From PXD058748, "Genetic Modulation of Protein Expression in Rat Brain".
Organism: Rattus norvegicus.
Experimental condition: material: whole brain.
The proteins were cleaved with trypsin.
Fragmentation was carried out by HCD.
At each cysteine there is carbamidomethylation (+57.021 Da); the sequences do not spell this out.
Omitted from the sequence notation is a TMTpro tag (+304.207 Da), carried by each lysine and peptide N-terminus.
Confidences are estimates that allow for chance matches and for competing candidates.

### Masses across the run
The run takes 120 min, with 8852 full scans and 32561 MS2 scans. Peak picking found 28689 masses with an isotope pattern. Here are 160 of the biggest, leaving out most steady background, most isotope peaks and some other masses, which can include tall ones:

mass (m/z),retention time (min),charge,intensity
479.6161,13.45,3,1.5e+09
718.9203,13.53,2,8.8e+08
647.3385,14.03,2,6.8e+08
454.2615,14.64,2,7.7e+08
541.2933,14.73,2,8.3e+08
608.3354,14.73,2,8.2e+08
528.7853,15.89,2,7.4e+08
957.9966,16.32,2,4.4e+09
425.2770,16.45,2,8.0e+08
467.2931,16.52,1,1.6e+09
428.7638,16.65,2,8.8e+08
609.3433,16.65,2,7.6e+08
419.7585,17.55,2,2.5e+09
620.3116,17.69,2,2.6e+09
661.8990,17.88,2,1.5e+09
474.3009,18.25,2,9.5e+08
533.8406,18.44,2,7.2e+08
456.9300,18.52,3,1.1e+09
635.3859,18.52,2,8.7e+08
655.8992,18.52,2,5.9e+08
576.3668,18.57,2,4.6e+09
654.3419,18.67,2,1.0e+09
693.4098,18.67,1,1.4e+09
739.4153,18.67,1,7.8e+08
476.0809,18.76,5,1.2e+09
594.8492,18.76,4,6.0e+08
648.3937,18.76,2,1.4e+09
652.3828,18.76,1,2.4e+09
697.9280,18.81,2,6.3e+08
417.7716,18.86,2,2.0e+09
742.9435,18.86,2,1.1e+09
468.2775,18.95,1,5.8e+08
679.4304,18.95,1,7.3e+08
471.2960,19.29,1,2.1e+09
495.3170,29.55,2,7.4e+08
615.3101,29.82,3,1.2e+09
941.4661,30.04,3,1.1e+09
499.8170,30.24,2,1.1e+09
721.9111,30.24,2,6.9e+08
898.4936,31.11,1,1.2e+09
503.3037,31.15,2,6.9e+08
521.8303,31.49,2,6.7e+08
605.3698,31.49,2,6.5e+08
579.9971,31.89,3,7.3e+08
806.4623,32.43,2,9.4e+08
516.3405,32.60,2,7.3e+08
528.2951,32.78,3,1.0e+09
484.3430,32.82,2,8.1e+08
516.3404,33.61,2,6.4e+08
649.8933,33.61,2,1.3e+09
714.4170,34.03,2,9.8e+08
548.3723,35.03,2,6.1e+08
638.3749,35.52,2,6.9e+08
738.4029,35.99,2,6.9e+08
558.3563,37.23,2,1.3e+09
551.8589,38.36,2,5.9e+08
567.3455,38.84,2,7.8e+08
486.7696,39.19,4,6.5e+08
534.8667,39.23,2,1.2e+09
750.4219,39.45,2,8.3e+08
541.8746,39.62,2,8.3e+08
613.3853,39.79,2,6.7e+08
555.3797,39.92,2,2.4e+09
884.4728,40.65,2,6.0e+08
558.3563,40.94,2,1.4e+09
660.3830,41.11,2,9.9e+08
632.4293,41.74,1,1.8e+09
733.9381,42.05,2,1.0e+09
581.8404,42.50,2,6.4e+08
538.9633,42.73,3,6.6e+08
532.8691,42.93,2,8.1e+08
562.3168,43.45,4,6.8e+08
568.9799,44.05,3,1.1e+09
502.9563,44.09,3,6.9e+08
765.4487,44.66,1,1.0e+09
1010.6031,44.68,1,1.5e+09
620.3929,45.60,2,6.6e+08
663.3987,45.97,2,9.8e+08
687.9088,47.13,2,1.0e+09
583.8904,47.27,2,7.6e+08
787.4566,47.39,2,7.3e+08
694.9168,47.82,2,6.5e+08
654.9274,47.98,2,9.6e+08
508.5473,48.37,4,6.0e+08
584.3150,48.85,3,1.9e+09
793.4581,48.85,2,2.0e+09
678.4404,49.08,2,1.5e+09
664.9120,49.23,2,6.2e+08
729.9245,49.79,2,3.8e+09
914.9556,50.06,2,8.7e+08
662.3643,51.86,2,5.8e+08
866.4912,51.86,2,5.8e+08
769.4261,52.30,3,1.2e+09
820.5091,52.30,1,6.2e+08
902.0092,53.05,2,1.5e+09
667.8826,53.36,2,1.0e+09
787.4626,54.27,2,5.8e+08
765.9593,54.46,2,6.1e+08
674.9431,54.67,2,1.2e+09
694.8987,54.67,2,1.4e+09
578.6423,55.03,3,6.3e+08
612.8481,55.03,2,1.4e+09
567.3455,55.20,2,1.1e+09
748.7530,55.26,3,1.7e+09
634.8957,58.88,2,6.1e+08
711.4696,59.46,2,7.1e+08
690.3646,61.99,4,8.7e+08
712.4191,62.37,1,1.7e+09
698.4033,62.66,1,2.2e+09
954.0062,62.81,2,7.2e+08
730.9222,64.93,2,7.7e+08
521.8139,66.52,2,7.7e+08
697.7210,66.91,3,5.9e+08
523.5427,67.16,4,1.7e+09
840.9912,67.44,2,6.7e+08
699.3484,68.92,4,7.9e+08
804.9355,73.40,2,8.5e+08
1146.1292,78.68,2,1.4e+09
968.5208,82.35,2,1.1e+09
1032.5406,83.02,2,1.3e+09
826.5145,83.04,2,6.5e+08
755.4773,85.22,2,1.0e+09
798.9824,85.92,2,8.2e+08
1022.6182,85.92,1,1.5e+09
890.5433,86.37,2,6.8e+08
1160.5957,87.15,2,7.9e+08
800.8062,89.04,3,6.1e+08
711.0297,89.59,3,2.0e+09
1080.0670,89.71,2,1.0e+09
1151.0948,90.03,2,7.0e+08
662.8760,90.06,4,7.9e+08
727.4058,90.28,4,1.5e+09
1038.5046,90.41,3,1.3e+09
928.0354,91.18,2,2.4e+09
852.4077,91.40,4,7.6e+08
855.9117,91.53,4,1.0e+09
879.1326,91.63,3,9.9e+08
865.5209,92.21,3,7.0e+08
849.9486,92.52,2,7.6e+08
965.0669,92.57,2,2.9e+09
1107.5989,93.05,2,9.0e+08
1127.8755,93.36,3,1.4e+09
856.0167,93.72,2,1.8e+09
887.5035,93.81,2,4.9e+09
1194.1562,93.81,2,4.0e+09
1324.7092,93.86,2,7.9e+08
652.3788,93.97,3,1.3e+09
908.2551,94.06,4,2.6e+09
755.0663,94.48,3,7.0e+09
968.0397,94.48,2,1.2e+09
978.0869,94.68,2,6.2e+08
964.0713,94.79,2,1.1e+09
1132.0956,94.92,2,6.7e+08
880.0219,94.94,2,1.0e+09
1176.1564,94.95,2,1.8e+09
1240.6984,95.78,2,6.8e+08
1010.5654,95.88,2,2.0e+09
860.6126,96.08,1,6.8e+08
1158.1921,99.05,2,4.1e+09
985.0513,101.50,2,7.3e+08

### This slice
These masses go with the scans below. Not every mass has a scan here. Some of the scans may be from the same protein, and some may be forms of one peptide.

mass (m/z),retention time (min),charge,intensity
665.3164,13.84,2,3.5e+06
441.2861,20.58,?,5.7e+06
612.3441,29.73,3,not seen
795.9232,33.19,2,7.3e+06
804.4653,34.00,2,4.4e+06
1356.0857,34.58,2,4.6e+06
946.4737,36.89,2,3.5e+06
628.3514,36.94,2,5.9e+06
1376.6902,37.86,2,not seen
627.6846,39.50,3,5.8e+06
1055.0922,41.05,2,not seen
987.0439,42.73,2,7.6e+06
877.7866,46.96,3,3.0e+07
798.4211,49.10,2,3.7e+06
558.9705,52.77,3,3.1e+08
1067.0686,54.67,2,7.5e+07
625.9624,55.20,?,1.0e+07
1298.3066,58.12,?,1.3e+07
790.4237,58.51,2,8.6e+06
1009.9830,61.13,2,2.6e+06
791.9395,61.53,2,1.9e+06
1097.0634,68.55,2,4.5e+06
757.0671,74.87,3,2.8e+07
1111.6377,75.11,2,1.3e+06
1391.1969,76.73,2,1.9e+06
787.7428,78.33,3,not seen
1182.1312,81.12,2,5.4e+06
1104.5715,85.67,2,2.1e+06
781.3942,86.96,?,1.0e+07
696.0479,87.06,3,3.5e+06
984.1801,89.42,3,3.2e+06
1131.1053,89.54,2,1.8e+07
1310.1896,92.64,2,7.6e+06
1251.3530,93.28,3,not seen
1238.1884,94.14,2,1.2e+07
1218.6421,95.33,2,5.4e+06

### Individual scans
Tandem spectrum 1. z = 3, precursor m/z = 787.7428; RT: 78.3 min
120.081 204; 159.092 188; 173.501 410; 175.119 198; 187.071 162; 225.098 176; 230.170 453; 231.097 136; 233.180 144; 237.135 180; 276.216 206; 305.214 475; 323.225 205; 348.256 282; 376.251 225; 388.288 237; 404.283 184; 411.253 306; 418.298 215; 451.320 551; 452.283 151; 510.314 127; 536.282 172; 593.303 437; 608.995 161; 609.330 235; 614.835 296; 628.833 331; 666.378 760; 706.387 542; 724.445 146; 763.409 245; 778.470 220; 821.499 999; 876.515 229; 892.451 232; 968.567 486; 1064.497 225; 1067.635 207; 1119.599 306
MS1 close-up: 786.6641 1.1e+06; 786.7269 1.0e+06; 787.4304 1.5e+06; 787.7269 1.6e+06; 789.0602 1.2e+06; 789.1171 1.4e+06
Proposed peptides: {"ACGLGEGDTEVFPTLHVVR": "99%"}
Source protein: Non-lysosomal glucosylceramidase (Gba2, Q5M868)
Peak annotations: immonium F at 120.081, y1 at 175.119, int GE at 187.071, int TE at 231.097, int HV at 237.135, cleaved tag at 305.214, a1 at 348.256, b1 at 376.251, y7++ at 411.253, y4 at 510.314, b2 at 536.282, b3 at 593.303, b4 at 706.387, y6 at 724.445, b5 at 763.409, y7 at 821.499, b6 at 892.451, y8 at 968.567, b8 at 1064.497, y9 at 1067.635

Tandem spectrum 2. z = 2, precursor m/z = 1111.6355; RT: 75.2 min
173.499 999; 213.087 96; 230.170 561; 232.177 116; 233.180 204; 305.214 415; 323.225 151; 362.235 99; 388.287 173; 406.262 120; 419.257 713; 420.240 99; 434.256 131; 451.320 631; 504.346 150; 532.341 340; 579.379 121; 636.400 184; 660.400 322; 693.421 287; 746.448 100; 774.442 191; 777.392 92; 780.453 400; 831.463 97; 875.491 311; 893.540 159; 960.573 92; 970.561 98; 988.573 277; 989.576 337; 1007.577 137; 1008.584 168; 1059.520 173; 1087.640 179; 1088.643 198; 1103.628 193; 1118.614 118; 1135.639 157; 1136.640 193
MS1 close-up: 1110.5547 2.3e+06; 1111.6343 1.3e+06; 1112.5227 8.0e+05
Proposed peptides: {"NIQNTLVQNLSGGQK": "99%"}
Source protein: ATP-binding cassette, subfamily A (ABC1), member 8a (Abca8a, D3ZCF8)
Peak annotations: cleaved tag at 305.214, b1 at 419.257, y1 at 451.320, a2 at 504.346, b2 at 532.341, y2 at 579.379, y3 at 636.400, b3 at 660.400, y4 at 693.421, a4 at 746.448, b4 at 774.442, y5 at 780.453, b5 at 875.491, y6 at 893.540, a6 at 960.573, b6-H2O at 970.561, b6 at 988.573, y7-H2O at 989.576, y7 at 1007.577, y7 isotope at 1008.584, b7 at 1087.640, b7 isotope at 1088.643, y8-NH3 at 1118.614, y8 at 1135.639, y8 isotope at 1136.640

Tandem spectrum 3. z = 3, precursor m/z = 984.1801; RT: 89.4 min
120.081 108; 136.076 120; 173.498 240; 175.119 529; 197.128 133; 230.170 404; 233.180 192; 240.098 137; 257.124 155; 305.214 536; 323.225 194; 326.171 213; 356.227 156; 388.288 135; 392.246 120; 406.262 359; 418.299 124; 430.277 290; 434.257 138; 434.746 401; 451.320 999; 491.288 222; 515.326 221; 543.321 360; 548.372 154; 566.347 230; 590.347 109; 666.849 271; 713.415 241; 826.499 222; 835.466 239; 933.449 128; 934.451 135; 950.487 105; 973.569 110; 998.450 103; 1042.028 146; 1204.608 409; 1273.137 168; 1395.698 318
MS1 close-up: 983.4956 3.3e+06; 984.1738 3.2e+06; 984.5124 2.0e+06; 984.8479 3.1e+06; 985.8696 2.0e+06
Proposed peptides: {"THPVEIFYTPEPERDYLEAAIR": "90%"}
Source protein: ATP-dependent RNA helicase DHX15 (Dhx15, A0A8I5ZT94)
Peak annotations: immonium F at 120.081, immonium Y at 136.076, y1 at 175.119, int PV at 197.128, cleaved tag at 305.214, int PVE at 326.171, b1 at 406.262, y4 at 430.277, b5++ at 434.746, b6++ at 491.288, a2 at 515.326, b2 at 543.321, y11++ at 666.849, y7 at 835.466, y8 at 950.487, y17++ at 1042.028, y20++ at 1204.608, y21++ at 1273.137

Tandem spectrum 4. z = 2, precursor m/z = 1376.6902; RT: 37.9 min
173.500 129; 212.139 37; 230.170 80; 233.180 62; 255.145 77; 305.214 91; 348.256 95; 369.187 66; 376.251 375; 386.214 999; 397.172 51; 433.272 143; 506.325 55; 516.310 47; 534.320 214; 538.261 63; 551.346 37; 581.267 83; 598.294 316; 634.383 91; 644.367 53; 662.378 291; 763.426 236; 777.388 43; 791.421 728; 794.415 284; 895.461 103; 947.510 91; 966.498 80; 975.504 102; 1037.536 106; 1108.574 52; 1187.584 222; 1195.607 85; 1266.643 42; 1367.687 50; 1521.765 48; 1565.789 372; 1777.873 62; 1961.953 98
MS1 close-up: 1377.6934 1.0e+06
Proposed peptides: {"AGTQEPSPDPTTASAAATPVPDGGPR": "99%"}
Source protein: non-specific serine/threonine protein kinase (Wnk2, A0A0G2KAS8)
Peak annotations: y2-NH3 at 255.145, cleaved tag at 305.214, a1 at 348.256, y4-NH3 at 369.187, b1 at 376.251, y4 at 386.214, int PSPD at 397.172, b2 at 433.272, a3 at 506.325, b3-H2O at 516.310, b3 at 534.320, y6-NH3 at 581.267, y6 at 598.294, a4 at 634.383, b4-H2O at 644.367, b4 at 662.378, a5 at 763.426, y8-NH3 at 777.388, b5 at 791.421, y8 at 794.415, y9 at 895.461, a7 at 947.510, y10 at 966.498, b7 at 975.504, y11 at 1037.536, y12 at 1108.574, b9 at 1187.584, y13 at 1195.607, y14 at 1266.643, y15 at 1367.687, y17 at 1565.789, y19 at 1777.873, y21 at 1961.953

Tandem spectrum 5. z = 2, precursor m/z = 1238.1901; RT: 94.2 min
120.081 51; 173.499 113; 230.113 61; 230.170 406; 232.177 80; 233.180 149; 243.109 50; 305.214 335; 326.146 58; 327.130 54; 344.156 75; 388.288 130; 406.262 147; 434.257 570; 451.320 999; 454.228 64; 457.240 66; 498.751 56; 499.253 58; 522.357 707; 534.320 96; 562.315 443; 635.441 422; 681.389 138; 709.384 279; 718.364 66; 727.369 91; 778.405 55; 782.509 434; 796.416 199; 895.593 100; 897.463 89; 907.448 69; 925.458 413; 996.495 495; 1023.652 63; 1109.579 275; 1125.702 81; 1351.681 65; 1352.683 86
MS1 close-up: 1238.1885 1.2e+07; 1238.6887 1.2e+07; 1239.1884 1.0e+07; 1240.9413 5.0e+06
Proposed peptides: {"EQFSEALQNTQIFLAK": "99%"}
Source protein: Dystonin (Dst, A0A8I5ZQD4)
Peak annotations: immonium F at 120.081, int TQ at 230.113, int QN at 243.109, cleaved tag at 305.214, int QNT-H2O at 326.146, int QNT at 344.156, a1 at 406.262, b1 at 434.257, y1 at 451.320, int LQNT at 457.240, y2 at 522.357, a2 at 534.320, b2 at 562.315, y3 at 635.441, a3 at 681.389, b3 at 709.384, b4-H2O at 778.405, y4 at 782.509, b4 at 796.416, y5 at 895.593, a5 at 897.463, b5-H2O at 907.448, b5 at 925.458, b6 at 996.495, y6 at 1023.652, b7 at 1109.579, b9 at 1351.681, b9 isotope at 1352.683

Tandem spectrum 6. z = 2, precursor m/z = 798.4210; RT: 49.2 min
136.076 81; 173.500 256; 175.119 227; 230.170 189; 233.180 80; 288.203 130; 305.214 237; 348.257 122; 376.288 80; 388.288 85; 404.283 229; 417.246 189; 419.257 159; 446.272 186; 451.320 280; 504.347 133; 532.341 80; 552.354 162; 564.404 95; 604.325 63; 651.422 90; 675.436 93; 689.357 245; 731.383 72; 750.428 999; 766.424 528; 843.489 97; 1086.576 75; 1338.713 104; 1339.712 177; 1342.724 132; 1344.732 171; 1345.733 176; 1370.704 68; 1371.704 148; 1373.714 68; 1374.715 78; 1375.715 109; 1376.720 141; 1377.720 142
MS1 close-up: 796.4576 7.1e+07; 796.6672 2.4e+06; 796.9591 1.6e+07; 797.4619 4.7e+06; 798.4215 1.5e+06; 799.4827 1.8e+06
Proposed peptides: {"NIM[Oxidation]LDQDITGR": "99%"}
Source protein: Dystonin (Dst, A0A8I5ZQD4)
Peak annotations: y1 at 175.119, cleaved tag at 305.214, b1 at 419.257, y4 at 446.272, a2 at 504.347, b2 at 532.341, y6 at 689.357, precursor-CH4SO++ at 766.424, b5-CH4SO at 843.489, b7-CH4SO at 1086.576

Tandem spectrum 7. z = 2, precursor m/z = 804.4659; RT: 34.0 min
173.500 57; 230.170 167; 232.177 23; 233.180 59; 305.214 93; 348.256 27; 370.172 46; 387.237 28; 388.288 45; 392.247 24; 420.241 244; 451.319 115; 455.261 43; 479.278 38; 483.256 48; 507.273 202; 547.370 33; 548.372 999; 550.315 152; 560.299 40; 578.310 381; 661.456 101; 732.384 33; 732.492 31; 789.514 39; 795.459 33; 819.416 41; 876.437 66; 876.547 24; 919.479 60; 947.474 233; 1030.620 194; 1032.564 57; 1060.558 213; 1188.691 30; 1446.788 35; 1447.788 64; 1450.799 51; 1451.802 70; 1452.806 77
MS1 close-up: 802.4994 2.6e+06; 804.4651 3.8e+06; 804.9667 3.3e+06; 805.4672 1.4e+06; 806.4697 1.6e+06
Proposed peptides: {"DSAPGSGALPK": "99%"}
Source protein: Splicing factor, arginine/serine-rich 19 (Scaf1, Q63624)
Peak annotations: cleaved tag at 305.214, int PGSGA at 370.172, a1 at 392.247, b1 at 420.241, y1 at 451.319, a2 at 479.278, int PGSGAL at 483.256, b2 at 507.273, y2 at 548.372, a3 at 550.315, b3-H2O at 560.299, b3 at 578.310, y3 at 661.456, b5 at 732.384, y4 at 732.492, y5 at 789.514, precursor-H2O++ at 795.459, b6 at 819.416, b7 at 876.437, y6 at 876.547, a8 at 919.479, b8 at 947.474, y8 at 1030.620, a9 at 1032.564, b9 at 1060.558, y10 at 1188.691

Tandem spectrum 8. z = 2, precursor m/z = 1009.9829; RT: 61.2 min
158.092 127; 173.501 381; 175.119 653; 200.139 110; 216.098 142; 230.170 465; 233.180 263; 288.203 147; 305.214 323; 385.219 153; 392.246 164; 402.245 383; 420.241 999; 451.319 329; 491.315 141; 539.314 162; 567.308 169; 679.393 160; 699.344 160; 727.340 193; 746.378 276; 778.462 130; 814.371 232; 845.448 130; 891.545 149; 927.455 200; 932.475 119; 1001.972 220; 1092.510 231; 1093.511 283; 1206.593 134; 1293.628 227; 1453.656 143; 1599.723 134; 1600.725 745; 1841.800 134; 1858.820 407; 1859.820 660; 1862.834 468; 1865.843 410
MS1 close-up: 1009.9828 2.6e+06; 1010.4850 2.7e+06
Proposed peptides: {"DFCSLCSVSQENLR": "99%"}
Source protein: E3 ubiquitin-protein ligase RNF34 (Rnf34, Q6AYH3)
Peak annotations: y1-NH3 at 158.092, y1 at 175.119, int SQ at 216.098, y2 at 288.203, cleaved tag at 305.214, y3-NH3 at 385.219, a1 at 392.246, y3 at 402.245, b1 at 420.241, a2 at 539.314, b2 at 567.308, a3 at 699.344, b3 at 727.340, y6 at 746.378, b4 at 814.371, y7 at 845.448, b5 at 927.455, y8 at 932.475, y9 at 1092.510, y9 isotope at 1093.511, y13 at 1599.723

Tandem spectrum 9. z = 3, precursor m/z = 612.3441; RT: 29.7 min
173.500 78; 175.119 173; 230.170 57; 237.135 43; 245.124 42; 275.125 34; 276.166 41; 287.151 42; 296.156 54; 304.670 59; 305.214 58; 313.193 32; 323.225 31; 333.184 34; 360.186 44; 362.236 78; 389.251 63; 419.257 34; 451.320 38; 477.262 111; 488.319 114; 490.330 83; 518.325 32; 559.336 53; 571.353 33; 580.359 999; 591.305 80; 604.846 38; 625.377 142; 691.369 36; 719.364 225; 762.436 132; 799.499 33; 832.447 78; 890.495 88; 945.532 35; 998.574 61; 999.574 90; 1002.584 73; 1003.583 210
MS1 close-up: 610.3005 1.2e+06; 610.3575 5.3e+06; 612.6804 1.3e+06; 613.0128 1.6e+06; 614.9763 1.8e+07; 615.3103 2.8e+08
Proposed peptides: {"GDNQILQHHVLTR": "99%"}
Source protein: Stonin-2 (Ston2, D4AB66)
Peak annotations: y1 at 175.119, int HV at 237.135, int HH at 275.125, y2 at 276.166, cleaved tag at 305.214, y5++ at 313.193, b1 at 362.236, y3 at 389.251, b2 at 477.262, y4 at 488.319, b3 at 591.305, y5 at 625.377, a4 at 691.369, b4 at 719.364, y6 at 762.436, b5 at 832.447, y7 at 890.495, b6 at 945.532, y8 at 1003.583

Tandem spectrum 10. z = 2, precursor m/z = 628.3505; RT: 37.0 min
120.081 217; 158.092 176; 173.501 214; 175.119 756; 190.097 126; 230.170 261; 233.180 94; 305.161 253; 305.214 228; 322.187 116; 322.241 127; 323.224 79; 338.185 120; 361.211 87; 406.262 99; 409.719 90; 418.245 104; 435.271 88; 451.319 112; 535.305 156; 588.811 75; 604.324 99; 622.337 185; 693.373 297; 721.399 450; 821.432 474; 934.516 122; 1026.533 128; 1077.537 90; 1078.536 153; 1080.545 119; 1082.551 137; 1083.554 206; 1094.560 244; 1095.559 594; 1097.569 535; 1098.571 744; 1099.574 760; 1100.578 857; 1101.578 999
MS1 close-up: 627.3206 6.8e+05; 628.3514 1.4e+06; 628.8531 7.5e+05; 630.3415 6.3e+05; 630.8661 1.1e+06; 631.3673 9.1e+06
Proposed peptides: {"TESAQLFR": "99%"}
Source protein: Sodium/hydrogen exchanger 9 (Slc9a9, D4A7H1)
Peak annotations: immonium F at 120.081, y1-NH3 at 158.092, y1 at 175.119, y2-NH3 at 305.161, cleaved tag at 305.214, y2 at 322.187, b1 at 406.262, y3-NH3 at 418.245, y3 at 435.271, b2 at 535.305, b3-H2O at 604.324, b3 at 622.337, b4 at 693.373, y6 at 721.399, b5 at 821.432, b6 at 934.516

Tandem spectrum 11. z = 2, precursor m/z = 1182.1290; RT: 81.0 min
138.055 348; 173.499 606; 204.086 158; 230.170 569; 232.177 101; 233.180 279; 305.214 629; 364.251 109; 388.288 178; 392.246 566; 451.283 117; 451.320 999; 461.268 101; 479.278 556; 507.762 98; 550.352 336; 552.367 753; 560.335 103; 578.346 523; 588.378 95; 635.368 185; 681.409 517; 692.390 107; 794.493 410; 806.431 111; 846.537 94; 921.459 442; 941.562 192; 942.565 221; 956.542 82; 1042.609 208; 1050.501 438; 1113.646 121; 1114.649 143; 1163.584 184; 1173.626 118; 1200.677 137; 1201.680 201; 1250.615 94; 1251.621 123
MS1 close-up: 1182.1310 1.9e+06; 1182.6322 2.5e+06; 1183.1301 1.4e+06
Proposed peptides: {"SSVGGNDELSATFLETK": "99%"}
Source protein: E3 SUMO-protein ligase RanBP2 (Ranbp2, A0A8I5YC36)
Peak annotations: cleaved tag at 305.214, a1 at 364.251, b1 at 392.246, a2 at 451.283, y1 at 451.320, b2-H2O at 461.268, b2 at 479.278, a3 at 550.352, y2 at 552.367, b3-H2O at 560.335, b3 at 578.346, b4 at 635.368, y3 at 681.409, b5 at 692.390, y4 at 794.493, b6 at 806.431, b7 at 921.459, y5 at 941.562, y5 isotope at 942.565, y6 at 1042.609, b8 at 1050.501, y7 at 1113.646, y7 isotope at 1114.649, b9 at 1163.584, precursor-NH3++ at 1173.626, y8 at 1200.677, y8 isotope at 1201.680, b10 at 1250.615, b10 isotope at 1251.621

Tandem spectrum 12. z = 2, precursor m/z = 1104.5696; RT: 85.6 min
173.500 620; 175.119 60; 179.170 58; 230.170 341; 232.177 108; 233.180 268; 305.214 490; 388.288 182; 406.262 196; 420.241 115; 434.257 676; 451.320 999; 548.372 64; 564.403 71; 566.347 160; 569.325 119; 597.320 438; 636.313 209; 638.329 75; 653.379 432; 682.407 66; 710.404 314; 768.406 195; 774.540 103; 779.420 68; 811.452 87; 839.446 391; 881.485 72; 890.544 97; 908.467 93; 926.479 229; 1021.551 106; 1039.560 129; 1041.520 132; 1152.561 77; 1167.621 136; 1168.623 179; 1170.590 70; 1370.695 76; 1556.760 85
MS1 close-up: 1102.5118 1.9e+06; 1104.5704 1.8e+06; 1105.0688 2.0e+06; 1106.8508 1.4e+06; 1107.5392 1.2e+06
Proposed peptides: {"EYLESLQCLDSDK": "99%"}
Source protein: E3 SUMO-protein ligase RanBP2 (Ranbp2, A0A8I5YC36)
Peak annotations: cleaved tag at 305.214, a1 at 406.262, b1 at 434.257, y1 at 451.320, y2 at 566.347, a2 at 569.325, b2 at 597.320, y3 at 653.379, a3 at 682.407, b3 at 710.404, y4 at 768.406, a4 at 811.452, b4 at 839.446, y5 at 881.485, b5-H2O at 908.467, b5 at 926.479, b6-H2O at 1021.551, b6 at 1039.560, y6 at 1041.520, y7-NH3 at 1152.561, b7 at 1167.621, b7 isotope at 1168.623

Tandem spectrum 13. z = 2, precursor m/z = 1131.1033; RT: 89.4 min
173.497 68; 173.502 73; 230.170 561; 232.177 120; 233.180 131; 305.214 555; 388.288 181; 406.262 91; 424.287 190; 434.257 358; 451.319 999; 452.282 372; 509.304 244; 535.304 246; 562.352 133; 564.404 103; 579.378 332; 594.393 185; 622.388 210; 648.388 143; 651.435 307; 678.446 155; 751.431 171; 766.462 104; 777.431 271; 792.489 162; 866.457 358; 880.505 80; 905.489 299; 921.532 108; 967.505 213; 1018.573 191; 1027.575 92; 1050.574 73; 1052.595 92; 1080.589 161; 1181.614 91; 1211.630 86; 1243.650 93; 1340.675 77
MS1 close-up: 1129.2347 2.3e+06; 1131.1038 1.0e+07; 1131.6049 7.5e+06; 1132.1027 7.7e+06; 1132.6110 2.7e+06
Proposed peptides: {"FGIEDTLMEENVQK": "99%"}
Source protein: Secretagogin (Scgn, Q6R556)
Peak annotations: cleaved tag at 305.214, a1 at 424.287, y1 at 451.319, b1 at 452.282, b2 at 509.304, y2-NH3 at 562.352, y2 at 579.378, a3 at 594.393, b3 at 622.388, y3 at 678.446, b4 at 751.431, y4 at 792.489, b5 at 866.457, y5 at 921.532, b6 at 967.505, y6 at 1050.574, a7 at 1052.595, b7 at 1080.589, y7 at 1181.614, b8 at 1211.630, b9 at 1340.675
Probably mixed in: ETLEQLSEFNDSLK (2+), giving b2 at 535.304, y2 at 564.404, b3 at 648.388, y3 at 651.435, y4 at 766.462, b4 at 777.431, y5 at 880.505, b5 at 905.489, b6 at 1018.573, y6 at 1027.575, y8 at 1243.650

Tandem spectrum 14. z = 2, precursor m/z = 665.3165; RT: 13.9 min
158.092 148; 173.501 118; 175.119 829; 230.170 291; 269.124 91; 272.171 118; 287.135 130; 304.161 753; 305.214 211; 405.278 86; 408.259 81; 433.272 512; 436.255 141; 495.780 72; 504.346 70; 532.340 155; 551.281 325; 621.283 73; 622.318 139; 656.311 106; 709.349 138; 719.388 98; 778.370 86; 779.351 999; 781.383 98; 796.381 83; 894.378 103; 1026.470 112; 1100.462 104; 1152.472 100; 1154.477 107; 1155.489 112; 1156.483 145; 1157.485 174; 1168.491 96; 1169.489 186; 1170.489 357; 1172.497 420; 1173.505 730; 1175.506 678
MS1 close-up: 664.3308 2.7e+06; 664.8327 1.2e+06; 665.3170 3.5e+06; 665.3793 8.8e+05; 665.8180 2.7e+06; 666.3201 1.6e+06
Proposed peptides: {"MDASSTEER": "99%"}
Source protein: Secretagogin (Scgn, Q6R556)
Peak annotations: y1-NH3 at 158.092, y1 at 175.119, y2-NH3 at 287.135, y2 at 304.161, cleaved tag at 305.214, a1 at 408.259, b1 at 436.255, b2 at 551.281, y5 at 621.283, b3 at 622.318, precursor-H2O++ at 656.311, b4 at 709.349, b5-H2O at 778.370, y7 at 779.351, b5 at 796.381, y8 at 894.378, b7 at 1026.470

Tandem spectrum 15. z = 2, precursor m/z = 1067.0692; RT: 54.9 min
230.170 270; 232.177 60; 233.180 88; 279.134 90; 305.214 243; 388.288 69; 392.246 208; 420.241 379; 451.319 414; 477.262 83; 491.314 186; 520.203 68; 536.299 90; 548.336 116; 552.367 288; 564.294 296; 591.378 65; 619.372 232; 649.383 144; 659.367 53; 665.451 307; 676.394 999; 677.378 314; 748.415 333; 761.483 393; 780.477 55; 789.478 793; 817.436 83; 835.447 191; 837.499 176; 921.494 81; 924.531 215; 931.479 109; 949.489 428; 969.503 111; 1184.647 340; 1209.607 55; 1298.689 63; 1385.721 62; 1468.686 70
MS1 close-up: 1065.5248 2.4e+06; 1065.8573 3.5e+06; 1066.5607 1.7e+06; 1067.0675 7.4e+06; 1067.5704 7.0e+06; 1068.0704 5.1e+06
Proposed peptides: {"DGSLASNPYSGDLTK": "99%"}
Source protein: Ubiquitin associated protein 2-like (Ubap2l, A0A8I5ZUK2)
Peak annotations: cleaved tag at 305.214, a1 at 392.246, b1 at 420.241, y1 at 451.319, b2 at 477.262, int PYSGD at 520.203, a3 at 536.299, y2 at 552.367, b3 at 564.294, a4 at 649.383, b4-H2O at 659.367, y3 at 665.451, b4 at 677.378, b5 at 748.415, y4 at 780.477, b6-H2O at 817.436, b6 at 835.447, y5 at 837.499, a7 at 921.494, y6 at 924.531, b7-H2O at 931.479, b7 at 949.489, y8 at 1184.647, b9 at 1209.607, y9 at 1298.689, y10 at 1385.721, b12 at 1468.686

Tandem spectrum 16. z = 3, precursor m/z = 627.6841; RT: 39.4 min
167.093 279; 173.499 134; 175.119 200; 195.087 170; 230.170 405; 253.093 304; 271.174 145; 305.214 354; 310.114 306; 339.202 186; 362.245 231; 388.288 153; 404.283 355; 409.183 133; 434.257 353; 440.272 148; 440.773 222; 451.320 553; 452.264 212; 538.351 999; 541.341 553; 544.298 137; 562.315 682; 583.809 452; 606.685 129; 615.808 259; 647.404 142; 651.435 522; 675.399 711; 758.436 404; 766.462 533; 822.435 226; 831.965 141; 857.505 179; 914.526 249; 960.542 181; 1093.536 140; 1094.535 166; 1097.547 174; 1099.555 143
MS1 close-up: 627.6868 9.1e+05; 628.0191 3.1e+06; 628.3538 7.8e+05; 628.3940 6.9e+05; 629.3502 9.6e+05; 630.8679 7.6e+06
Proposed peptides: {"EQLM[Oxidation]VGHDISK": "99%"}
Source protein: Secretagogin (Scgn, Q6R556)
Peak annotations: int GH-CO at 167.093, int GH at 195.087, int HD at 253.093, cleaved tag at 305.214, int GHD at 310.114, int VGHD at 409.183, b1 at 434.257, y1 at 451.320, y5++ at 452.264, y2 at 538.351, b2 at 562.315, b8++ at 615.808, a3 at 647.404, y3 at 651.435, b3 at 675.399, b4-CH4SO at 758.436, y4 at 766.462, b4 at 822.435, b5-CH4SO at 857.505, b6-CH4SO at 914.526, y6 at 960.542

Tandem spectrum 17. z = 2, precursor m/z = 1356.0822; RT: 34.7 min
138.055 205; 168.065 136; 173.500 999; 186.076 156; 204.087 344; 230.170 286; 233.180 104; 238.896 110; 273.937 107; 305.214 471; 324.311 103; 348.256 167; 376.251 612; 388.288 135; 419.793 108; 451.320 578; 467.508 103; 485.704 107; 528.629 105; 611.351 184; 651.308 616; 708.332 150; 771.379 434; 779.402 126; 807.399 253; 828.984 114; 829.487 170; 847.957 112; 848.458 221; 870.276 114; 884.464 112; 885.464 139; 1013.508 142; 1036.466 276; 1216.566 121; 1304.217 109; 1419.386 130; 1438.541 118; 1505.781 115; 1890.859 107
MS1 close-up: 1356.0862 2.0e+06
Proposed peptides: {"ACDGVNDCGDQSDELCCK": "99%"}
Source protein: Complement factor I (Cfi, Q9WUW3)
Peak annotations: cleaved tag at 305.214, a1 at 348.256, b1 at 376.251, y1 at 451.320, y2 at 611.351, b3 at 651.308, b4 at 708.332, y3 at 771.379, a5 at 779.402, b5 at 807.399, y4 at 884.464, y5 at 1013.508, b7 at 1036.466

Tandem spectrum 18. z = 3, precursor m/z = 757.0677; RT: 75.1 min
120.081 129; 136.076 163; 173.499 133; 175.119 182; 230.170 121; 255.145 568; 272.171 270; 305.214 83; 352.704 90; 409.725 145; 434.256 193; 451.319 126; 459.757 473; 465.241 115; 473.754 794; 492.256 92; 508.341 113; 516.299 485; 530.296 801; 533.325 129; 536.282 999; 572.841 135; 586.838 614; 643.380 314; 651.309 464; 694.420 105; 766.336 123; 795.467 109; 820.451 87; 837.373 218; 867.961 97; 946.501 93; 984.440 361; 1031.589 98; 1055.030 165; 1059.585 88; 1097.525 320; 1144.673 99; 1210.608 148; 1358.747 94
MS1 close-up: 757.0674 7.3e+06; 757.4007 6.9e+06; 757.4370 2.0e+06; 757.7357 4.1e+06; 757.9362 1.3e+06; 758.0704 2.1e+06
Proposed peptides: {"RNENQLIIFADDTYPR": "99%"}
Source protein: Splicing factor 3B subunit 3 (Sf3b3, E9PT66)
Peak annotations: immonium F at 120.081, immonium Y at 136.076, y1 at 175.119, y2-NH3 at 255.145, y2 at 272.171, cleaved tag at 305.214, b3++ at 352.704, b4++ at 409.725, b5-NH3++ at 465.241, b5++ at 473.754, b6++ at 530.296, y4 at 536.282, b7++ at 586.838, b8++ at 643.380, y5 at 651.309, y6 at 766.336, y7 at 837.373, b5 at 946.501, y8 at 984.440, a6 at 1031.589, b6 at 1059.585, y9 at 1097.525, y10 at 1210.608

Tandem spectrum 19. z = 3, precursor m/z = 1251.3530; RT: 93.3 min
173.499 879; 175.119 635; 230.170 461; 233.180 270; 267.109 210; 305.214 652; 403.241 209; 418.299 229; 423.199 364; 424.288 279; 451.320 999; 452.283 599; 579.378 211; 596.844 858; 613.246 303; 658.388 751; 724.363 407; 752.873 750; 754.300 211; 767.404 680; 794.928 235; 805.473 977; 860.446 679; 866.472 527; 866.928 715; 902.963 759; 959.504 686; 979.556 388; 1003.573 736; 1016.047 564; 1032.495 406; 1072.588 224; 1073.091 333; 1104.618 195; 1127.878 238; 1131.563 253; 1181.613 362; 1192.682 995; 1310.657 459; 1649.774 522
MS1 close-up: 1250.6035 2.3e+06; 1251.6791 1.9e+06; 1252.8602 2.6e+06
Proposed peptides: {"NKPEDPPSDTDILIVYELTPTPEQK": "90%"}
Source protein: E3 SUMO-protein ligase RanBP2 (Ranbp2, A0A8I5YC36)
Peak annotations: cleaved tag at 305.214, y4++ at 403.241, y1 at 451.320, y2 at 579.378, b5++ at 596.844, int PPSDTD at 613.246, b9++ at 794.928, y4 at 805.473, b11++ at 902.963, b12++ at 959.504, y6 at 1003.573, b13++ at 1016.047, b14++ at 1072.588, b14++ isotope at 1073.091, y7 at 1104.618, b5 at 1192.682

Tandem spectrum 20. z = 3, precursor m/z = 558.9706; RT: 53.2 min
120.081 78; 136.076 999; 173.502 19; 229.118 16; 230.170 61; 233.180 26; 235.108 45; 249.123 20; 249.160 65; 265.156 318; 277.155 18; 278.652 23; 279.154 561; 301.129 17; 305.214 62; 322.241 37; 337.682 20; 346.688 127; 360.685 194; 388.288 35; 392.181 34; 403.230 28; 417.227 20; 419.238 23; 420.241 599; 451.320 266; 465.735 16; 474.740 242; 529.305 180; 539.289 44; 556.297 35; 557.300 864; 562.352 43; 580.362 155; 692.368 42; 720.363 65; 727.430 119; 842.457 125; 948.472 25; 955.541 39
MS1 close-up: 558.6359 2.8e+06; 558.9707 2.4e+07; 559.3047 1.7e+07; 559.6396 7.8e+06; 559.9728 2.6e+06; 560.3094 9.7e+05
Proposed peptides: {"DHYLDFEK": "99%"}
Source protein: Pleckstrin and Sec7 domain containing 3 (Psd3, D4A404)
Peak annotations: immonium F at 120.081, immonium Y at 136.076, int LD at 229.118, int YL-CO at 249.160, int YL at 277.155, b2++ at 279.154, int HY at 301.129, cleaved tag at 305.214, b3++ at 360.685, int YLD at 392.181, b4++ at 417.227, b1 at 420.241, y1 at 451.320, b5-H2O++ at 465.735, b5++ at 474.740, a2 at 529.305, b2-H2O at 539.289, b2 at 557.300, y2-H2O at 562.352, y2 at 580.362, a3 at 692.368, b3 at 720.363, y3 at 727.430, y4 at 842.457, b5 at 948.472, y5 at 955.541

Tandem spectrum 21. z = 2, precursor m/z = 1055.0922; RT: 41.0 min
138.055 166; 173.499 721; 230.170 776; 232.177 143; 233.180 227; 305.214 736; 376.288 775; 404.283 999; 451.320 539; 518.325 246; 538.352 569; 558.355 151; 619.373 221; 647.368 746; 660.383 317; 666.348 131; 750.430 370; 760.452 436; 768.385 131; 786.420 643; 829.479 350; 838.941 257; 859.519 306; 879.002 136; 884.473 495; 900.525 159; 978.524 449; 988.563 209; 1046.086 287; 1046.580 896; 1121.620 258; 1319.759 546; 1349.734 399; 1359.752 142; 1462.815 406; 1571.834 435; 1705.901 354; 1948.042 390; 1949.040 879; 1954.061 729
Proposed peptides: {"VNEIVETNRPDSK": "99%"}
Source protein: 26S proteasome non-ATPase regulatory subunit 6 (Psmd6, Q6PCT9)
Peak annotations: cleaved tag at 305.214, a1 at 376.288, b1 at 404.283, y1 at 451.320, b2 at 518.325, y2 at 538.352, a3 at 619.373, b3 at 647.368, y4 at 750.430, b4 at 760.452, b11++ at 786.420, b5 at 859.519, b6 at 988.563, precursor-H2O++ at 1046.086, precursor-NH3++ at 1046.580, y7 at 1121.620, y9 at 1349.734, b9 at 1359.752, y10 at 1462.815, b11 at 1571.834, y12 at 1705.901

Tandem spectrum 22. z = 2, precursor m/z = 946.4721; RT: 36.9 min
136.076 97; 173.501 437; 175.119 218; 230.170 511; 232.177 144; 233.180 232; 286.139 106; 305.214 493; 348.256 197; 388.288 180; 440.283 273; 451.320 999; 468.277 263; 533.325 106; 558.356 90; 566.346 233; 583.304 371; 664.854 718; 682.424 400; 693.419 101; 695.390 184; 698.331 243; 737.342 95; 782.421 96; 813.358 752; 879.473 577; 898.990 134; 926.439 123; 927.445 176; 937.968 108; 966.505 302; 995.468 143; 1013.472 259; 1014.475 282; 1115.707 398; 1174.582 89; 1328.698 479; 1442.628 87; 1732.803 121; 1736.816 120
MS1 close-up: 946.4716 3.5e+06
Proposed peptides: {"YDDDISPSEDK": "99%"}
Source protein: Kinesin light chain 1 (Klc1, P37285)
Peak annotations: immonium Y at 136.076, cleaved tag at 305.214, a1 at 440.283, y1 at 451.320, b1 at 468.277, y2 at 566.346, b2 at 583.304, y3 at 695.390, b3 at 698.331, y4 at 782.421, b4 at 813.358, y5 at 879.473, b5 at 926.439, precursor-NH3++ at 937.968, y6 at 966.505, b6-H2O at 995.468, b6 at 1013.472, b6 isotope at 1014.475

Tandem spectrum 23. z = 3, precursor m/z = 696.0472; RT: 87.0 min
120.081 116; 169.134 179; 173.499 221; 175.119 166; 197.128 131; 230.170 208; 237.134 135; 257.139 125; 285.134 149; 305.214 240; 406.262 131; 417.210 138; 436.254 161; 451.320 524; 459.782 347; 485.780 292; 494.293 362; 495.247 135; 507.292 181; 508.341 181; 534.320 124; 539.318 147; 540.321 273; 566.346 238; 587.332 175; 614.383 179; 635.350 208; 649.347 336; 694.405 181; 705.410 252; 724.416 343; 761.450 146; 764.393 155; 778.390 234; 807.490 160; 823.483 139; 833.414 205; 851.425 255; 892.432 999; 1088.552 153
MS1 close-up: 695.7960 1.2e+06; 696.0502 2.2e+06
Proposed peptides: {"MAQESLDTVLQDK": "99%"}
Source protein: Splicing factor, arginine/serine-rich 14 (Predicted) (Sugp2, A6KA71)
Peak annotations: cleaved tag at 305.214, b1 at 436.254, y1 at 451.320, b2 at 507.292, y2 at 566.346, b3 at 635.350, y3 at 694.405, b4 at 764.393, y4 at 807.490, b5-H2O at 833.414, b5 at 851.425

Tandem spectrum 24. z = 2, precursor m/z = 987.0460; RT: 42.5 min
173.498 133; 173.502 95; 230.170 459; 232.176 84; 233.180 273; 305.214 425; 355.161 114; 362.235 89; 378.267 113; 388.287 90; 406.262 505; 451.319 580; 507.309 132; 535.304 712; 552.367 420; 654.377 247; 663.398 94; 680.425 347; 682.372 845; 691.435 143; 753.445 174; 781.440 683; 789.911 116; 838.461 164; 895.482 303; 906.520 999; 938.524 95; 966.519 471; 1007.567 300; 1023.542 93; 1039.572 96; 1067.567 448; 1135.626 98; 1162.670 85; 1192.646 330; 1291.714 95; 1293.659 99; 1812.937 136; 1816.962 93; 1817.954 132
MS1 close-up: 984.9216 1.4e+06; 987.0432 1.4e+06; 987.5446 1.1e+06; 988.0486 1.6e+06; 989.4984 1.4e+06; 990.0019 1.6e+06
Proposed peptides: {"TEFVGGATPEQTK": "99%"}
Source protein: Autophagy related 2B (Atg2b, F1MAF8)
Peak annotations: cleaved tag at 305.214, int PEQ at 355.161, a1 at 378.267, b1 at 406.262, y1 at 451.319, a2 at 507.309, b2 at 535.304, y2 at 552.367, a3 at 654.377, y3-NH3 at 663.398, y3 at 680.425, b3 at 682.372, a4 at 753.445, b4 at 781.440, b5 at 838.461, b6 at 895.482, y5 at 906.520, a7 at 938.524, b7 at 966.519, y6 at 1007.567, a8 at 1039.572, b8 at 1067.567, y8 at 1135.626, y9 at 1192.646, y10 at 1291.714, b10 at 1293.659

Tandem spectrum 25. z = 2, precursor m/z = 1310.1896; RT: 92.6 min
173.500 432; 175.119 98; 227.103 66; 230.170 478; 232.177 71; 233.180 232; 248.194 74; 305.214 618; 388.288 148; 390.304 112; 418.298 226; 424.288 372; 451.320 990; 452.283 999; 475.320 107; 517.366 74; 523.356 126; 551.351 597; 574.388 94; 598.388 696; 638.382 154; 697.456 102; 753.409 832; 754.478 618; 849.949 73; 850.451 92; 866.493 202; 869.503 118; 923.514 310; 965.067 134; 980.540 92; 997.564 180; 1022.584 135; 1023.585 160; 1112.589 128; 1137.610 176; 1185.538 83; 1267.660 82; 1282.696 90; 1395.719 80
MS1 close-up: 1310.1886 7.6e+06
Proposed peptides: {"FVSDLGVDEAGIDQDGVFK": "99%"}
Source protein: Ubiquitin-protein ligase E3B (Ube3b, A6J202)
Peak annotations: cleaved tag at 305.214, a1 at 424.288, y1 at 451.320, b1 at 452.283, a2 at 523.356, b2 at 551.351, y2 at 598.388, b3 at 638.382, y3 at 697.456, b4 at 753.409, y4 at 754.478, b5 at 866.493, y5 at 869.503, b6 at 923.514, y6-NH3 at 980.540, y6 at 997.564, b7 at 1022.584, b7 isotope at 1023.585, y7 at 1112.589, b8 at 1137.610, y9 at 1282.696

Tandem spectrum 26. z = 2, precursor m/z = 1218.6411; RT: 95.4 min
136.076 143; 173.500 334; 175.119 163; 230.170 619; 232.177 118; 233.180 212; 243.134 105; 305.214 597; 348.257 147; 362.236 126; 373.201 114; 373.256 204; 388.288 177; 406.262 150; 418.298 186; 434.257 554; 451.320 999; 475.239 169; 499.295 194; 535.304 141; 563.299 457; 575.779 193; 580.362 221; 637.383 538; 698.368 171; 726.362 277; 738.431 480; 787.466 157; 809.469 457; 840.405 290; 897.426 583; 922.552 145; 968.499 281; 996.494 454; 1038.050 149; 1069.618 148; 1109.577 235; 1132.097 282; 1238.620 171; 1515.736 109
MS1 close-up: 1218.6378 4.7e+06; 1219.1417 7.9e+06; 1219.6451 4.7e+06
Proposed peptides: {"EEYNGVIEEFLATGEK": "99%"}
Source protein: Aminopeptidase B (Rnpep, O09175)
Peak annotations: immonium Y at 136.076, int IE at 243.134, cleaved tag at 305.214, a1 at 406.262, b1 at 434.257, y1 at 451.320, a2 at 535.304, b2 at 563.299, y2 at 580.362, y3 at 637.383, a3 at 698.368, b3 at 726.362, y4 at 738.431, y5 at 809.469, b4 at 840.405, b5 at 897.426, y6 at 922.552, a6 at 968.499, b6 at 996.494, y7 at 1069.618, b7 at 1109.577, b8 at 1238.620

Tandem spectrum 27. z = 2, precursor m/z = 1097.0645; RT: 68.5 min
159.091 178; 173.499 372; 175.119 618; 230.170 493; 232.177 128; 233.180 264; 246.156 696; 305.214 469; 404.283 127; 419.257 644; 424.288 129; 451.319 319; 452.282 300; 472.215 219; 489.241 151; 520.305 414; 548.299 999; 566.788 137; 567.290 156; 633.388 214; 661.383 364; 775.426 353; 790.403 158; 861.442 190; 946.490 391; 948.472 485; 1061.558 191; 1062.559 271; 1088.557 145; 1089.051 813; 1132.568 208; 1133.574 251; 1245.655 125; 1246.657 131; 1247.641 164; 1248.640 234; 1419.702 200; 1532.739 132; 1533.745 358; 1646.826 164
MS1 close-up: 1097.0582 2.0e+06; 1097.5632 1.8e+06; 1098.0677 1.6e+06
Proposed peptides: {"NEINGNWISASTINEAR": "99%"}
Source protein: Programmed cell death protein 4 (Pdcd4, Q9JID1)
Peak annotations: immonium W at 159.091, y1 at 175.119, y2 at 246.156, cleaved tag at 305.214, b1 at 419.257, y4-NH3 at 472.215, y4 at 489.241, a2 at 520.305, b2 at 548.299, a3 at 633.388, b3 at 661.383, b4 at 775.426, y7 at 790.403, y8 at 861.442, b6 at 946.490, y9 at 948.472, y10 at 1061.558, precursor-NH3++ at 1088.557, b7 at 1132.568, b7 isotope at 1133.574, b8 at 1245.655, b8 isotope at 1246.657, y11 at 1247.641, y11 isotope at 1248.640, y14 at 1532.739

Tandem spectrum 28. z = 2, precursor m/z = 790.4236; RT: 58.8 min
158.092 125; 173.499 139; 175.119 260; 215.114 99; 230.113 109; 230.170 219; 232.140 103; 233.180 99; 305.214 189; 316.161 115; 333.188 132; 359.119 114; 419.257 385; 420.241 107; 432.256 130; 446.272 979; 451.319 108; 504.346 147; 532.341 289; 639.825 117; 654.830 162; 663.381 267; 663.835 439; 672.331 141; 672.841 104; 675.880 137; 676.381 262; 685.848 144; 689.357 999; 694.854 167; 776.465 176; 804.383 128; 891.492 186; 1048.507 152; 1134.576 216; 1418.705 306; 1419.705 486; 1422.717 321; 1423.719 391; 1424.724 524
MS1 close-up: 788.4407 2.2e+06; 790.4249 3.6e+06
Against scan 6, the neutral mass is about 15.99 Da lighter. The peaks in common include that scan's b1, b2, y1, y4 and y6.
Proposed peptides: {"NIMLDQDITGR": "99%"}
Source protein: Dystonin (Dst, A0A8I5ZQD4)
Peak annotations: y1-NH3 at 158.092, y1 at 175.119, y2-NH3 at 215.114, y2 at 232.140, cleaved tag at 305.214, y3-NH3 at 316.161, y3 at 333.188, int DQD at 359.119, b1 at 419.257, y4 at 446.272, a2 at 504.346, b2 at 532.341, b3 at 663.381, y6-NH3 at 672.331, y6 at 689.357, b4 at 776.465, y7 at 804.383, b5 at 891.492, y9 at 1048.507, b7 at 1134.576

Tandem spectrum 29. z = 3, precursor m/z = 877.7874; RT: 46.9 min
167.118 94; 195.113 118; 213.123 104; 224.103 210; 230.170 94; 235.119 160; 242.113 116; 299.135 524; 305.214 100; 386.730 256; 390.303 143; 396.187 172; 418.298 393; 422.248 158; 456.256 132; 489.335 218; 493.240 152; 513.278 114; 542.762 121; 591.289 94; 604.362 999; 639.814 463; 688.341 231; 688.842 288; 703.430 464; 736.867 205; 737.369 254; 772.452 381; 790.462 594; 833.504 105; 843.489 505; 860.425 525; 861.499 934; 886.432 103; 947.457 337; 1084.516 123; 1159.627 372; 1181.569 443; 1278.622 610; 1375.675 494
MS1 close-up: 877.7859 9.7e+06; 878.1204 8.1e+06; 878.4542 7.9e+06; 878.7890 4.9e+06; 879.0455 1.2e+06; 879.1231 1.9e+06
Proposed peptides: {"LADVSAPSGGPPPPHSPYSGPPSR": "99%"}
Source protein: SRC kinase signaling inhibitor 1 (Srcin1, Q9QXY2)
Peak annotations: int PP-CO at 167.118, int PP at 195.113, int PSG-H2O at 224.103, int PH at 235.119, int PSG at 242.113, int PSGG at 299.135, cleaved tag at 305.214, a1 at 390.303, int PSGGP at 396.187, b1 at 418.298, y4 at 456.256, b2 at 489.335, int PSGGPP at 493.240, y5 at 513.278, y10++ at 542.762, y11++ at 591.289, b3 at 604.362, y12++ at 639.814, y13++ at 688.341, y13++ isotope at 688.842, b4 at 703.430, y14++ at 736.867, y14++ isotope at 737.369, b5-H2O at 772.452, b5 at 790.462, a6 at 833.504, b6-H2O at 843.489, y8 at 860.425, b6 at 861.499, y9 at 947.457, y10 at 1084.516, b10 at 1159.627, y11 at 1181.569, y12 at 1278.622, y13 at 1375.675

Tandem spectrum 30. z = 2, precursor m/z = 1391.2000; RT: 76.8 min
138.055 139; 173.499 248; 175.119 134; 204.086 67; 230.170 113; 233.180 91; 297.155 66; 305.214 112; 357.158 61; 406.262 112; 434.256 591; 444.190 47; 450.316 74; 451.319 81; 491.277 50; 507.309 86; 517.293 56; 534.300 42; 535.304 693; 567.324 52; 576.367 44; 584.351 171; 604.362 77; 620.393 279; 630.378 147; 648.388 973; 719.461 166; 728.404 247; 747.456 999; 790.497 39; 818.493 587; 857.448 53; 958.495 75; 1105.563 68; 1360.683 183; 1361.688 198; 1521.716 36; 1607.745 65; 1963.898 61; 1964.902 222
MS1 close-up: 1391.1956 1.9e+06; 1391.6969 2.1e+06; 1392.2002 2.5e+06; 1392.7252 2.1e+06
Proposed peptides: {"ETLVAPMQSCPGTFTEGSPAQLR": "99%"}
Source protein: non-specific serine/threonine protein kinase (Wnk2, A0A0G2KAS8)
Peak annotations: y1 at 175.119, int PAQ at 297.155, cleaved tag at 305.214, int PMQ at 357.158, a1 at 406.262, b1 at 434.256, int PMQS at 444.190, a2 at 507.309, b2-H2O at 517.293, b2 at 535.304, y5-NH3 at 567.324, y5 at 584.351, a3 at 620.393, b3-H2O at 630.378, b3 at 648.388, a4 at 719.461, y7 at 728.404, b4 at 747.456, a5 at 790.497, b5 at 818.493, y8 at 857.448, y9 at 958.495, y10 at 1105.563, y13 at 1360.683, y13 isotope at 1361.688, y15 at 1607.745, y18 at 1963.898

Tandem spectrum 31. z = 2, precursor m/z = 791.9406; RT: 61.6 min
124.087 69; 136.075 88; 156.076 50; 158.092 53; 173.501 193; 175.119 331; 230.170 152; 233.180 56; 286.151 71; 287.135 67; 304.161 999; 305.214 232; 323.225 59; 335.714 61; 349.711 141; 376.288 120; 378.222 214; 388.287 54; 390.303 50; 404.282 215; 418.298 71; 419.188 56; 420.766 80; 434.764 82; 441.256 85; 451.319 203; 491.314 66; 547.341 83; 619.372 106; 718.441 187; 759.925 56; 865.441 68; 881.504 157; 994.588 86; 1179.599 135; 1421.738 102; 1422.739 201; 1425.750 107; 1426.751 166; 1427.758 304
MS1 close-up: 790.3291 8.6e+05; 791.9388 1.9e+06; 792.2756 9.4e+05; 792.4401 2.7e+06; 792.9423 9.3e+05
Proposed peptides: {"VSQVYLAVDER": "99%"}
Source protein: 1-phosphatidylinositol 3-phosphate 5-kinase (Pikfyve, A0A8I5YBG1)
Peak annotations: immonium Y at 136.075, y1-NH3 at 158.092, y1 at 175.119, y2-H2O at 286.151, y2-NH3 at 287.135, y2 at 304.161, cleaved tag at 305.214, a1 at 376.288, b1 at 404.282, y3 at 419.188, b2 at 491.314, b3 at 619.372, b4 at 718.441, y7 at 865.441, b5 at 881.504, b6 at 994.588, y10 at 1179.599

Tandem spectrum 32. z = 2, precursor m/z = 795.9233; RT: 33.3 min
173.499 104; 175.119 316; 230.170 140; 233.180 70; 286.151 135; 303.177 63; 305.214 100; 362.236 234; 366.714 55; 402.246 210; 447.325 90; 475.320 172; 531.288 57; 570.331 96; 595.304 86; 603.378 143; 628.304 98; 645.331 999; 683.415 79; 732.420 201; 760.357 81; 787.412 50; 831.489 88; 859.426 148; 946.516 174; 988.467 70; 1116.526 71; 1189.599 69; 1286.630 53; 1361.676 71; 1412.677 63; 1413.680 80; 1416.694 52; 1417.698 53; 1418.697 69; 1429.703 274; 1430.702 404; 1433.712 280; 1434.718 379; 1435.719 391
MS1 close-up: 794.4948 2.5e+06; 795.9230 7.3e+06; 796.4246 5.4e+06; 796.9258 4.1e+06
Proposed peptides: {"GIQEVDNEVQR": "99%"}
Source protein: ATP-binding cassette, subfamily A (ABC1), member 8a (Abca8a, D3ZCF8)
Peak annotations: y1 at 175.119, y2-NH3 at 286.151, y2 at 303.177, cleaved tag at 305.214, b1 at 362.236, y3 at 402.246, a2 at 447.325, b2 at 475.320, y4 at 531.288, b3 at 603.378, y5-NH3 at 628.304, y5 at 645.331, b4 at 732.420, y6 at 760.357, precursor-NH3++ at 787.412, b5 at 831.489, y7 at 859.426, b6 at 946.516, y8 at 988.467, y9 at 1116.526, b8 at 1189.599

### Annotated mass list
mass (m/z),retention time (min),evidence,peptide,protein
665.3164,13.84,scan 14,MDASSTEER,Scgn
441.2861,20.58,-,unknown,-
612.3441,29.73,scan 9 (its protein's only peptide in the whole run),GDNQILQHHVLTR,Ston2 (rests on one peptide)
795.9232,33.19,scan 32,GIQEVDNEVQR,Abca8a
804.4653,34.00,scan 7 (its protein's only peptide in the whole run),DSAPGSGALPK,Scaf1 (rests on one peptide)
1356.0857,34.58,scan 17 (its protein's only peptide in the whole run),ACDGVNDCGDQSDELCCK,Cfi (rests on one peptide)
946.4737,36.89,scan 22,YDDDISPSEDK,Klc1
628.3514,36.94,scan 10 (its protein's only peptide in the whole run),TESAQLFR,Slc9a9 (rests on one peptide)
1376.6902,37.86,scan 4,AGTQEPSPDPTTASAAATPVPDGGPR,Wnk2
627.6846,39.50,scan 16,EQLM[Oxidation]VGHDISK,Scgn
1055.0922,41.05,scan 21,VNEIVETNRPDSK,Psmd6
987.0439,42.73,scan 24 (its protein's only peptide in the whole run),TEFVGGATPEQTK,Atg2b (rests on one peptide)
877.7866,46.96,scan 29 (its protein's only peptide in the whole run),LADVSAPSGGPPPPHSPYSGPPSR,Srcin1 (rests on one peptide)
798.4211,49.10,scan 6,NIM[Oxidation]LDQDITGR,Dst
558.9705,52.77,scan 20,DHYLDFEK,Psd3
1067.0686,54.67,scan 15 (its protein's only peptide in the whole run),DGSLASNPYSGDLTK,Ubap2l (rests on one peptide)
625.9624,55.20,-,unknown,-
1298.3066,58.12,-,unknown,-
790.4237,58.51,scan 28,NIMLDQDITGR,Dst
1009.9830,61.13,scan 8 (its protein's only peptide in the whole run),DFCSLCSVSQENLR,Rnf34 (rests on one peptide)
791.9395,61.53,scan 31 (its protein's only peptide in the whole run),VSQVYLAVDER,Pikfyve (rests on one peptide)
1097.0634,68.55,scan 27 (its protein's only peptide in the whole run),NEINGNWISASTINEAR,Pdcd4 (rests on one peptide)
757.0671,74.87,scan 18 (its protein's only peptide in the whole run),RNENQLIIFADDTYPR,Sf3b3 (rests on one peptide)
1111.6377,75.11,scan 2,NIQNTLVQNLSGGQK,Abca8a
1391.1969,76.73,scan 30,ETLVAPMQSCPGTFTEGSPAQLR,Wnk2
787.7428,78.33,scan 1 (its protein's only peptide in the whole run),ACGLGEGDTEVFPTLHVVR,Gba2 (rests on one peptide)
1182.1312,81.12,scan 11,SSVGGNDELSATFLETK,Ranbp2
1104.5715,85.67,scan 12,EYLESLQCLDSDK,Ranbp2
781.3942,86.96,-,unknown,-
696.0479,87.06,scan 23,MAQESLDTVLQDK,Sugp2
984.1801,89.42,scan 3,THPVEIFYTPEPERDYLEAAIR,Dhx15
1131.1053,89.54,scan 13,FGIEDTLMEENVQK,Scgn
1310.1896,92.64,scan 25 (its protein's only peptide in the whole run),FVSDLGVDEAGIDQDGVFK,Ube3b (rests on one peptide)
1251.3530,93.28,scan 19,NKPEDPPSDTDILIVYELTPTPEQK,Ranbp2
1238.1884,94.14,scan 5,EQFSEALQNTQIFLAK,Dst
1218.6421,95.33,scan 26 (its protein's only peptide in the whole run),EEYNGVIEEFLATGEK,Rnpep (rests on one peptide)

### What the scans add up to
- Scans 2 and 32: 2 peptides of ATP-binding cassette, subfamily A (ABC1), member 8a (Abca8a, D3ZCF8). These scans cover residues 593-603 and 612-626 of its 1624 residues.
- Scans 4 and 30: 2 peptides of non-specific serine/threonine protein kinase (Wnk2, A0A0G2KAS8). These scans cover residues 119-144 and 1648-1670 of its 2153 residues.
- Scans 5, 6 and 28: 2 peptides of Dystonin (Dst, A0A8I5ZQD4). These scans cover residues 1663-1678 and 4293-4303 of its 7701 residues.
- Scans 11, 12 and 19: 3 peptides of E3 SUMO-protein ligase RanBP2 (Ranbp2, A0A8I5YC36). These scans cover residues 213-225, 271-287 and 2519-2543 of its 3114 residues.
- Scans 13, 14 and 16: 3 peptides of Secretagogin (Scgn, Q6R556). These scans cover residues 48-61, 64-74 and 190-198 of its 276 residues.